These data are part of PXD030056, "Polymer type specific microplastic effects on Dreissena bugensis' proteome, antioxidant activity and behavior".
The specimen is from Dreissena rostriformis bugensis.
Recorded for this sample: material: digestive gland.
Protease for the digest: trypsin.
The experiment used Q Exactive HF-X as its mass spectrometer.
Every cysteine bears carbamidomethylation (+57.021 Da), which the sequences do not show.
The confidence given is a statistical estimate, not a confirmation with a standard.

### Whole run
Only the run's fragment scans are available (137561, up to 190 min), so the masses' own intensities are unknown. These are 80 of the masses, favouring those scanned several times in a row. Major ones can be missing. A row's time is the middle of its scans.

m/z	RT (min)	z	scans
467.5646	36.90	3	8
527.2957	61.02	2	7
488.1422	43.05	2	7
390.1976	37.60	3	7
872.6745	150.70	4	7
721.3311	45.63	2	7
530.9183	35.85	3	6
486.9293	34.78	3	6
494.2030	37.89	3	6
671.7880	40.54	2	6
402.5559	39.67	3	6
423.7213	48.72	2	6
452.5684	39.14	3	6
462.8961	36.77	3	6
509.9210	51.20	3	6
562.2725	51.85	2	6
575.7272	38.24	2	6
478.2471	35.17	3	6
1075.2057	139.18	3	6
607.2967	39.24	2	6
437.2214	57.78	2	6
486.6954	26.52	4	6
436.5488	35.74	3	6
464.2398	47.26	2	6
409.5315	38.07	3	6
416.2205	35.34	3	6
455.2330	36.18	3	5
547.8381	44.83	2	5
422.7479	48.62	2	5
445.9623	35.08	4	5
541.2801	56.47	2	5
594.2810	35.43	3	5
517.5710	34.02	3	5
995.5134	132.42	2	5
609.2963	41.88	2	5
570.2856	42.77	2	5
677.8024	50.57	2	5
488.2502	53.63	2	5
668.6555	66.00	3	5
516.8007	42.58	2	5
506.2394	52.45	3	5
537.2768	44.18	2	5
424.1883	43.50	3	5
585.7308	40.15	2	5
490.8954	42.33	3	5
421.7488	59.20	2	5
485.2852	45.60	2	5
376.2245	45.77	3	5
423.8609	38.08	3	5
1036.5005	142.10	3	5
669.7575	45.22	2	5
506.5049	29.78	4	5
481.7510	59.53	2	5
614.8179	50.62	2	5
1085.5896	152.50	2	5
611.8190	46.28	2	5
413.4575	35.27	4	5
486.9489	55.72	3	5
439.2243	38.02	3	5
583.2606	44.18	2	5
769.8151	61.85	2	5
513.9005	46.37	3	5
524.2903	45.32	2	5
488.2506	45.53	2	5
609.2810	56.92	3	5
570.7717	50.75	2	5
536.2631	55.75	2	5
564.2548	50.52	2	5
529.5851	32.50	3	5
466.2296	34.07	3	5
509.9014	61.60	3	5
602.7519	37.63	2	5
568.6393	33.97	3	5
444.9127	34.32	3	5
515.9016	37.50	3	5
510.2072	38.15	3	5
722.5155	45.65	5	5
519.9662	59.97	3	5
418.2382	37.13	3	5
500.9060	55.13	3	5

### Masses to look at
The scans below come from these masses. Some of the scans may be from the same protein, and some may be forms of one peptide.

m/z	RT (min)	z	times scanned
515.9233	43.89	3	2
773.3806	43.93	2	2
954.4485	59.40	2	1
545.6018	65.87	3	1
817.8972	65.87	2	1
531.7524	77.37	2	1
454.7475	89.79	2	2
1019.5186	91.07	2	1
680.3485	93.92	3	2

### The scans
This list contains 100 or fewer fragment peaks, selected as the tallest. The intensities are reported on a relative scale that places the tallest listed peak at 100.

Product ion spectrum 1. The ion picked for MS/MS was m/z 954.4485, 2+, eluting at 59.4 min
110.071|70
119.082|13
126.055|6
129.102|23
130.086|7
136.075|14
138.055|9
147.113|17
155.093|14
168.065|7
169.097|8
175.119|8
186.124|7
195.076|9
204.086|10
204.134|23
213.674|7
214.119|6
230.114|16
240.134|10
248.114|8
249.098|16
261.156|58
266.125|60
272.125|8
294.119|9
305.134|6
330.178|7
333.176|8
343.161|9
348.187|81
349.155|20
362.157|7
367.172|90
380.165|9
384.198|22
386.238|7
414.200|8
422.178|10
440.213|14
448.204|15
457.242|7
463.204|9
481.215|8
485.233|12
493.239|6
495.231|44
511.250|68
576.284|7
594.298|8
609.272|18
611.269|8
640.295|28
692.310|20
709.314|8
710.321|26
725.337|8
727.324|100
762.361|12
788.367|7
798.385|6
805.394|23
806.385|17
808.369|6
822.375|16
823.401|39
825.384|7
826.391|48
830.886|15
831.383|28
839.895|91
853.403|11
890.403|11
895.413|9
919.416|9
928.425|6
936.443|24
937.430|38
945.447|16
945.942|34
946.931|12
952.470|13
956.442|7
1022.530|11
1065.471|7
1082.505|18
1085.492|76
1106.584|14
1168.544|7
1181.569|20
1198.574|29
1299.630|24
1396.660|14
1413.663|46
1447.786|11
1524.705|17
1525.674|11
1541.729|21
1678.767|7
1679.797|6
Proposed peptide: TQHQNTIMQVSEYSGGK (confident)
Source protein: Actin-related protein 2/3 complex subunit (DPMN_024500, A0A9D4RBN6, Dreissena polymorpha)
Peaks accounted for: y1+ (147.113) | y2+ (204.134) | y3+ (261.156) | y4+ (348.187) | y5+ (511.250) | y6+ (640.295) | y7+ (727.324) | y8+ (826.391) | y10+ (1085.492) | y11+ (1198.574) | y12+ (1299.630) | y13+ (1413.663) | y14+ (1541.729) | y15+ (1678.767) | y15++ (839.895) | b2+ (230.114) | b3+ (367.172) | b4+ (495.231) | b5+ (609.272) | b6+ (710.321) | b7+ (823.401) | b9+ (1082.505) | b10+ (1181.569) | y1-H2O+ (129.102) | y1-NH3+ (130.086) | y2-H2O+ (186.124) | y4-H2O+ (330.178) | y5-H2O+ (493.239) | y7-H2O+ (709.314) | y14-NH3+ (1524.705) | y14-H2O++ (762.361) | y15-H2O++ (830.886) | y15-NH3++ (831.383) | y16-NH3++ (895.413) | b6-H2O+ (692.310) | b7-H2O+ (805.394) | b7-NH3+ (806.385) | b8-H2O+ (936.443) | b8-NH3+ (937.430) | b9-NH3+ (1065.471) | p-H2O++ (945.447) | p-NH3++ (945.942) | int QH (266.125) | int HQN (380.165) | int QNTI (457.242) | int HQNT (481.215) | imm(H) (110.071) | imm(Y) (136.075)

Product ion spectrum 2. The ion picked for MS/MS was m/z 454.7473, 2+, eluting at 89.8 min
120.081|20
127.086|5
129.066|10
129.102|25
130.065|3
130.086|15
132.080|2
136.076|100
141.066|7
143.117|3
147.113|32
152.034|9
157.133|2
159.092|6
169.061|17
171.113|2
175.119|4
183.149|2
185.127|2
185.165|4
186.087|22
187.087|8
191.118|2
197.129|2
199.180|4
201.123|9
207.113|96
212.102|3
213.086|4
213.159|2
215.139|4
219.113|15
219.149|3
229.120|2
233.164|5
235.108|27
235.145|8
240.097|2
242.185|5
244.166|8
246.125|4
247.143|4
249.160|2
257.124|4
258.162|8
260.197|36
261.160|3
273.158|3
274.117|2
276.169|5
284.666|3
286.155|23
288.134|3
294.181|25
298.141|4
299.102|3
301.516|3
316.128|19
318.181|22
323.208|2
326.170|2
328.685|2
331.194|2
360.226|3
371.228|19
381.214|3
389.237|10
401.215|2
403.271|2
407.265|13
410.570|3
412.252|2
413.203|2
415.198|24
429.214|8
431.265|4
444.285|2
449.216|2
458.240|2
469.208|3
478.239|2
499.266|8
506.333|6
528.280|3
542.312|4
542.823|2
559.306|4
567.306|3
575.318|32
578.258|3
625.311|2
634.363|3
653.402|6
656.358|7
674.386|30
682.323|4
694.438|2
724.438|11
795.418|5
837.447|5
Proposed peptide: AYVWELK (confident)
Source protein: Actin-related protein 2/3 complex subunit (DPMN_024500, A0A9D4RBN6, Dreissena polymorpha)
Peaks accounted for: y1+ (147.113) | y2+ (260.197) | y3+ (389.237) | y4+ (575.318) | y5+ (674.386) | y6+ (837.447) | b2+ (235.108) | y1-H2O+ (129.102) | y1-NH3+ (130.086) | y2-H2O+ (242.185) | y3-H2O+ (371.228) | a2+ (207.113) | int VW-CO (258.162) | int VW (286.155) | int WE-CO (288.134) | int WE (316.128) | int VWE (415.198) | int WEL (429.214) | int YVW (449.216) | int VWEL (528.280) | int YVWE (578.258) | imm(Y) (136.076) | imm(W) (159.092)

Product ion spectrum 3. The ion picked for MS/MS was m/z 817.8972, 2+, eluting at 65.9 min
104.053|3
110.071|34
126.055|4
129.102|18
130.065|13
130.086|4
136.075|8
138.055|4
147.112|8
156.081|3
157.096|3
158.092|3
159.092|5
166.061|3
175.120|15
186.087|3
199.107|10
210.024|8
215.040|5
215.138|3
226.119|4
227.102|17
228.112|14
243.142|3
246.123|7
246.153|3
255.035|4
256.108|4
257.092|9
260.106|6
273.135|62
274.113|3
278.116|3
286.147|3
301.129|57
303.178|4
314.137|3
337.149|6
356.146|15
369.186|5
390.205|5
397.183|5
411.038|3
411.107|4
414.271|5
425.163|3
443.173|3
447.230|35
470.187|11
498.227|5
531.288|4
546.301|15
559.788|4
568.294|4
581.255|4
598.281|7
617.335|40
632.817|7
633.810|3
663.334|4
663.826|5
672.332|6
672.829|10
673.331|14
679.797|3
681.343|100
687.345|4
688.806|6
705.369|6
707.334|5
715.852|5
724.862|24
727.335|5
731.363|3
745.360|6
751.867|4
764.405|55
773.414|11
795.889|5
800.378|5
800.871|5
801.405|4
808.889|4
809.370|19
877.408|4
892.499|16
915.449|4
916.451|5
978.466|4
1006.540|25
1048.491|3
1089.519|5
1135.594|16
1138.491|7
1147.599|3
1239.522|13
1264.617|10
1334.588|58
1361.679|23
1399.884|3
Proposed peptide: no confident match

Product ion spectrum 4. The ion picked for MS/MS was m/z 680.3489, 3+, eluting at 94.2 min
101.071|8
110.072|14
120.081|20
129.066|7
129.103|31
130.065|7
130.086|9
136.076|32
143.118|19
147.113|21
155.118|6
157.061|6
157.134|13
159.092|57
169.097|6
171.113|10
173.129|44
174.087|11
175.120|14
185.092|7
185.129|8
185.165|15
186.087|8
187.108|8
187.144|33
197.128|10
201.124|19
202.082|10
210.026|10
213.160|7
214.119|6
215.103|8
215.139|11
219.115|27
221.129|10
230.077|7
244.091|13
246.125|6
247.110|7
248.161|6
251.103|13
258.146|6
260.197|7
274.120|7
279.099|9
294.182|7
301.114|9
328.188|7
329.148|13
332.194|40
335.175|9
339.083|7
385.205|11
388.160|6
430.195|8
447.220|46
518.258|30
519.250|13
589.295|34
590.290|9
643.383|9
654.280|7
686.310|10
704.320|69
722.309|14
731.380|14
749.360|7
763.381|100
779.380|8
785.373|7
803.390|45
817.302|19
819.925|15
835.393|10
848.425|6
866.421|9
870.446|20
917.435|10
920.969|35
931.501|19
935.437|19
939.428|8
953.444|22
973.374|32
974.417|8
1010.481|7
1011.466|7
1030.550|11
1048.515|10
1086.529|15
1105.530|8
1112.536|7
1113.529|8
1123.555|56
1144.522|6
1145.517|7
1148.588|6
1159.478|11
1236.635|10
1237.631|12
Proposed peptide: LAWVGHDSSIGIVDAAN[+0.9840]GQK (fairly confident)
Source protein: Actin-related protein 2/3 complex subunit (DPMN_024500, A0A9D4RBN6, Dreissena polymorpha)
Peaks accounted for: y1+ (147.113) | y3+ (332.194) | y4+ (447.220) | y5+ (518.258) | y6+ (589.295) | y7+ (704.320) | y8+ (803.390) | y16++ (785.373) | b2+ (185.129) | b7+ (779.380) | b8+ (866.421) | b9+ (953.444) | b11+ (1123.555) | b12+ (1236.635) | y1-H2O+ (129.103) | y1-NH3+ (130.086) | y2-NH3+ (258.146) | y4-NH3+ (430.195) | y7-H2O+ (686.310) | b9-H2O+ (935.437) | b10-H2O+ (1048.515) | b11-H2O+ (1105.530) | a2+ (157.134) | int AN[+0.9840]G (244.091) | int N[+0.9840]GQ (301.114) | int IVD (328.188) | imm(Q) (101.071) | imm(H) (110.072) | imm(W) (159.092) | b12+ M+1 (1237.631)

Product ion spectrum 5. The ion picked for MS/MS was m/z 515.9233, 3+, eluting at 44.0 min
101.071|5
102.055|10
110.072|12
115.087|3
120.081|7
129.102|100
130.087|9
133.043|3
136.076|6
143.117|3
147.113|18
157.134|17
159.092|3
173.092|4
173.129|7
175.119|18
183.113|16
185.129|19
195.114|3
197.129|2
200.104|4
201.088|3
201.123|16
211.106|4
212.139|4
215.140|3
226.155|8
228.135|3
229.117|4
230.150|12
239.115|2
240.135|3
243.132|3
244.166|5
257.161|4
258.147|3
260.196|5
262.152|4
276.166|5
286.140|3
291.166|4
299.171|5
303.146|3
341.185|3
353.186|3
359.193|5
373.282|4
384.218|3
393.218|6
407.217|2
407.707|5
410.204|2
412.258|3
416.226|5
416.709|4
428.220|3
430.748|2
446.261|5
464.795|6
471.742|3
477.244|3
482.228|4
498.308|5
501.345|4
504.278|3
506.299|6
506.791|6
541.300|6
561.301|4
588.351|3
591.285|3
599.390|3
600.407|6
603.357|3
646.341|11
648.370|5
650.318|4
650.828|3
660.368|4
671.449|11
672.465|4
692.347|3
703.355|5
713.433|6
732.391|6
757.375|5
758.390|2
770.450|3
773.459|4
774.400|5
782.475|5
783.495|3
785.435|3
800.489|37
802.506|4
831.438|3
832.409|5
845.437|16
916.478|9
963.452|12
Proposed peptide: EVEPKPSSTNWGSK (fairly confident)
Source protein: Actin-related protein 2/3 complex subunit (DPMN_024500, A0A9D4RBN6, Dreissena polymorpha)
Peaks accounted for: y1+ (147.113) | y3+ (291.166) | y4+ (477.244) | y5+ (591.285) | y9+ (963.452) | y9++ (482.228) | b2+ (229.117) | y1-H2O+ (129.102) | y1-NH3+ (130.087) | y12-H2O++ (650.318) | b2-H2O+ (211.106) | a1+ (102.055) | a2+ (201.123) | imm(W) (159.092)
Likely also present: TKEAVQLLK [z=2] - b2+ (230.150) | y2+ (260.196) | b3+ (359.193) | y3+ (373.282) | y5+ (600.407) | y7+ (800.489)

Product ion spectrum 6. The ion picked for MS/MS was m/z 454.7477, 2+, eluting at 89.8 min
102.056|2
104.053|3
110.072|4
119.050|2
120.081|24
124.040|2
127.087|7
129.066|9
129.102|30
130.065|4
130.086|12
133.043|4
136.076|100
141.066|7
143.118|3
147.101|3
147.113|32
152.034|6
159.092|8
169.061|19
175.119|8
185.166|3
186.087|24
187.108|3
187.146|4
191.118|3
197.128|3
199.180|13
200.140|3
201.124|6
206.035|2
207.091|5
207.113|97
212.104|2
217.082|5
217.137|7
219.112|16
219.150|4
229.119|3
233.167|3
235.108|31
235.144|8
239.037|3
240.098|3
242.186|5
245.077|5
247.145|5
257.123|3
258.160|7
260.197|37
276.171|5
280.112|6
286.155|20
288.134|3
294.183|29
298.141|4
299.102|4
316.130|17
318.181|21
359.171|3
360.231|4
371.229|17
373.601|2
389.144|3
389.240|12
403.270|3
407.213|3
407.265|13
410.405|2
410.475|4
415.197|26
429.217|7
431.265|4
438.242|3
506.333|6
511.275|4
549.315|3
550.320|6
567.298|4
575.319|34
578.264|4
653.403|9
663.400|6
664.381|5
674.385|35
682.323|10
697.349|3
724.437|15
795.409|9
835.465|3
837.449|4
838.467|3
Same precursor as scan 2 and at about the same time. Recurring here: that scan's b2+, y1+, y2+, y3+, y4+, y5+ and y6+.
Proposed peptide: AYVWELK (confident)
Source protein: Actin-related protein 2/3 complex subunit (DPMN_024500, A0A9D4RBN6, Dreissena polymorpha)
Peaks accounted for: y1+ (147.113) | y2+ (260.197) | y3+ (389.240) | y4+ (575.319) | y5+ (674.385) | y6+ (837.449) | b2+ (235.108) | y1-H2O+ (129.102) | y1-NH3+ (130.086) | y2-H2O+ (242.186) | y3-H2O+ (371.229) | a2+ (207.113) | int VW-CO (258.160) | int VW (286.155) | int WE-CO (288.134) | int WE (316.130) | int VWE (415.197) | int WEL (429.217) | int YVWE (578.264) | imm(E) (102.056) | imm(Y) (136.076) | imm(W) (159.092)

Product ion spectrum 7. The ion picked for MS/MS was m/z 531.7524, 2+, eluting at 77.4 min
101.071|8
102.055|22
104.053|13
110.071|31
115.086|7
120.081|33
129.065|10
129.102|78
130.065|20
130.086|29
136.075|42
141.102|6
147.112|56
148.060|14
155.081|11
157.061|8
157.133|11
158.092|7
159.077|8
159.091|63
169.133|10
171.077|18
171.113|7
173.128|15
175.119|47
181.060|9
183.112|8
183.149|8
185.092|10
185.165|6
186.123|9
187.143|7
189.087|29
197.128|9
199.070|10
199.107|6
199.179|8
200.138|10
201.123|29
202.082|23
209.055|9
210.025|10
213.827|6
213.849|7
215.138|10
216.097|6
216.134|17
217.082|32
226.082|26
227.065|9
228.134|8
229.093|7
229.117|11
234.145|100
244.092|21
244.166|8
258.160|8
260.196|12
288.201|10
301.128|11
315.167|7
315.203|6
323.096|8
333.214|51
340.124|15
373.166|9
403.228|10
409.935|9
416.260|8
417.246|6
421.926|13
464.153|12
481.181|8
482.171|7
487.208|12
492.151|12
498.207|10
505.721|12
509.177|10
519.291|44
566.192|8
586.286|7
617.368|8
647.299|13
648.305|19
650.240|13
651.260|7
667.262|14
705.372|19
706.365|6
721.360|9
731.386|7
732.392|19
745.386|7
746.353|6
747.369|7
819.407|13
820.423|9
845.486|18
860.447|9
Proposed peptide: ENNWWVSK (confident)
Source protein: Actin-related protein 2/3 complex subunit (DPMN_024500, A0A9D4RBN6, Dreissena polymorpha)
Peaks accounted for: y1+ (147.112) | y2+ (234.145) | y3+ (333.214) | y4+ (519.291) | y5+ (705.372) | y6+ (819.407) | b2+ (244.092) | y1-H2O+ (129.102) | y1-NH3+ (130.086) | y2-H2O+ (216.134) | y3-H2O+ (315.203) | b2-H2O+ (226.082) | b2-NH3+ (227.065) | b3-H2O+ (340.124) | a1+ (102.055) | a2+ (216.097) | int NWW (487.208) | imm(W) (159.091)

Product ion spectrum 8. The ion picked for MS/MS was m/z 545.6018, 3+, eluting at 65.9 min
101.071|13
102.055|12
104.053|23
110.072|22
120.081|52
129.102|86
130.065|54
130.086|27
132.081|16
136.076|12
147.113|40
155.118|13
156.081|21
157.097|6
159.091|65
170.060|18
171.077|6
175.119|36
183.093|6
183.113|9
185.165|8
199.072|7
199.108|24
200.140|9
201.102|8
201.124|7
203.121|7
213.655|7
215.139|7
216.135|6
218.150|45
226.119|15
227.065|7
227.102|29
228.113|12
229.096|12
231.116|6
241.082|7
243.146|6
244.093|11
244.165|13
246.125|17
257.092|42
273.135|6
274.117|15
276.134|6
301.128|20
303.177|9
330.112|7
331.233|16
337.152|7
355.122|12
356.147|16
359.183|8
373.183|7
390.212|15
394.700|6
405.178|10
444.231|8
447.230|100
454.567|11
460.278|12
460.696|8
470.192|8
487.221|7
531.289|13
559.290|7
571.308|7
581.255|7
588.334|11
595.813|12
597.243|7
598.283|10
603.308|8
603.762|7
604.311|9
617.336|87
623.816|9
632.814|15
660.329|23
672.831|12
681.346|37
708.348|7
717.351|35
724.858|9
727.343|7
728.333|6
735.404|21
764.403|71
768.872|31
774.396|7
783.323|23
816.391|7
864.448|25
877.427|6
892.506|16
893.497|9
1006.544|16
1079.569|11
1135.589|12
Proposed peptide: no peptide assigned

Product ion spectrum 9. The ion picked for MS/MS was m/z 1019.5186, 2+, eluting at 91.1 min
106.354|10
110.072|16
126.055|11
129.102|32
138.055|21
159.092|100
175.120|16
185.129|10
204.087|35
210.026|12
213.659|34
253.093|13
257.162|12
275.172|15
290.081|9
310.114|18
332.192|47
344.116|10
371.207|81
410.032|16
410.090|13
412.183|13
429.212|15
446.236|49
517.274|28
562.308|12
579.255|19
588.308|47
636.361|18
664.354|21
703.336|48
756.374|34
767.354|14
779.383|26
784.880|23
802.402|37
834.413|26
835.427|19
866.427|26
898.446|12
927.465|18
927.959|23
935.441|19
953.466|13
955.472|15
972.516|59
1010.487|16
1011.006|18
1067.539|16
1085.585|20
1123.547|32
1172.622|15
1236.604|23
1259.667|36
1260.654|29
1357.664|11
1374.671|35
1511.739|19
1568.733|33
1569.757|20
Compared with scan 4, this peptide measures about 1.00 Da lighter. Recurring here: scan 4's b2+, b7+, b8+, b11+ and y3+. Moved by the same mass, divided by the ion's charge: that scan's y6+ to 588.308, y8+ to 802.402, y16++ to 784.880.
Proposed peptide: LAWVGHDSSIGIVDAANGQK (confident)
Source protein: Actin-related protein 2/3 complex subunit (DPMN_024500, A0A9D4RBN6, Dreissena polymorpha)
Peaks accounted for: y2+ (275.172) | y3+ (332.192) | y4+ (446.236) | y5+ (517.274) | y6+ (588.308) | y7+ (703.336) | y8+ (802.402) | y10+ (972.516) | y11+ (1085.585) | y12+ (1172.622) | y13+ (1259.667) | y14+ (1374.671) | y15+ (1511.739) | y15++ (756.374) | y16++ (784.880) | y17++ (834.413) | y18++ (927.465) | b2+ (185.129) | b3+ (371.207) | b6+ (664.354) | b7+ (779.383) | b8+ (866.427) | b11+ (1123.547) | y1-H2O+ (129.102) | y2-H2O+ (257.162) | y4-NH3+ (429.212) | y9-NH3+ (898.446) | y10-NH3+ (955.472) | y14-NH3+ (1357.664) | b9-H2O+ (935.441) | a6+ (636.361) | p-NH3++ (1011.006) | int HD (253.093) | int GHD (310.114) | imm(H) (110.072) | imm(W) (159.092) | y18++ M+1 (927.959)

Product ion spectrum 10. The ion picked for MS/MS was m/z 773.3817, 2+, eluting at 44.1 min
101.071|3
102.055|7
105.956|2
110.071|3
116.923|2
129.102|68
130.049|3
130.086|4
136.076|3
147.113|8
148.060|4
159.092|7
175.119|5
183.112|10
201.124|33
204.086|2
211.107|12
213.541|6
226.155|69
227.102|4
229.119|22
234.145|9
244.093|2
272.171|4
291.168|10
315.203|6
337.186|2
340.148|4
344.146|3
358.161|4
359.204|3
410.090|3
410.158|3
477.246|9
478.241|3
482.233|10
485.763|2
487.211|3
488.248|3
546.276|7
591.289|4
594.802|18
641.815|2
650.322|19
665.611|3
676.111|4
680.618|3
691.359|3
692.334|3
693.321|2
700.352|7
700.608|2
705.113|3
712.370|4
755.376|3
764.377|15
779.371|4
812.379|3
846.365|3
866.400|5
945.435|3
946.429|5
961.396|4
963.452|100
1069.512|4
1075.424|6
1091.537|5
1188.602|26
Same neutral mass as scan 5, at another charge and at about the same time. The peaks in common include scan 5's b2+, y1+, y3+, y4+, y5+, y9+ and y9++.
Proposed peptide: EVEPKPSSTNWGSK (confident)
Source protein: Actin-related protein 2/3 complex subunit (DPMN_024500, A0A9D4RBN6, Dreissena polymorpha)
Peaks accounted for: y1+ (147.113) | y2+ (234.145) | y3+ (291.168) | y4+ (477.246) | y5+ (591.289) | y6+ (692.334) | y7+ (779.371) | y8+ (866.400) | y9+ (963.452) | y9++ (482.233) | y10+ (1091.537) | y10++ (546.276) | y11+ (1188.602) | y11++ (594.802) | b2+ (229.119) | b3+ (358.161) | b9++ (478.241) | b10+ (1069.512) | y1-H2O+ (129.102) | y1-NH3+ (130.086) | y9-H2O+ (945.435) | y9-NH3+ (946.429) | y12-H2O++ (650.322) | y13-NH3++ (700.352) | b2-H2O+ (211.107) | b3-H2O+ (340.148) | a1+ (102.055) | a2+ (201.124) | p-H2O++ (764.377) | int PK (226.155) | int EP (227.102) | int PSSTN (487.211) | imm(W) (159.092)

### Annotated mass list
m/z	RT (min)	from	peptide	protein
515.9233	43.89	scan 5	EVEPKPSSTNWGSK	Actin-related protein 2/3 complex subunit (A0A9D4RBN6)
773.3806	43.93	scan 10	EVEPKPSSTNWGSK	Actin-related protein 2/3 complex subunit (A0A9D4RBN6)
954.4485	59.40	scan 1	TQHQNTIMQVSEYSGGK	Actin-related protein 2/3 complex subunit (A0A9D4RBN6)
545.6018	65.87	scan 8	unassigned	-
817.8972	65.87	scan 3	unassigned	-
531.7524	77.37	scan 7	ENNWWVSK	Actin-related protein 2/3 complex subunit (A0A9D4RBN6)
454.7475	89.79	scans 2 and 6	AYVWELK	Actin-related protein 2/3 complex subunit (A0A9D4RBN6)
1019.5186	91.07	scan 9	LAWVGHDSSIGIVDAANGQK	Actin-related protein 2/3 complex subunit (A0A9D4RBN6)
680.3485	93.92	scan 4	LAWVGHDSSIGIVDAAN[+0.9840]GQK	Actin-related protein 2/3 complex subunit (A0A9D4RBN6)

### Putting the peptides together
- Scans 1, 2, 4, 5, 6, 7, 9 and 10: 5 peptides of Actin-related protein 2/3 complex subunit (DPMN_024500, A0A9D4RBN6, Dreissena polymorpha). These scans cover residues 77-83, 129-136, 176-189, 219-238 and 322-338 of its 371 residues.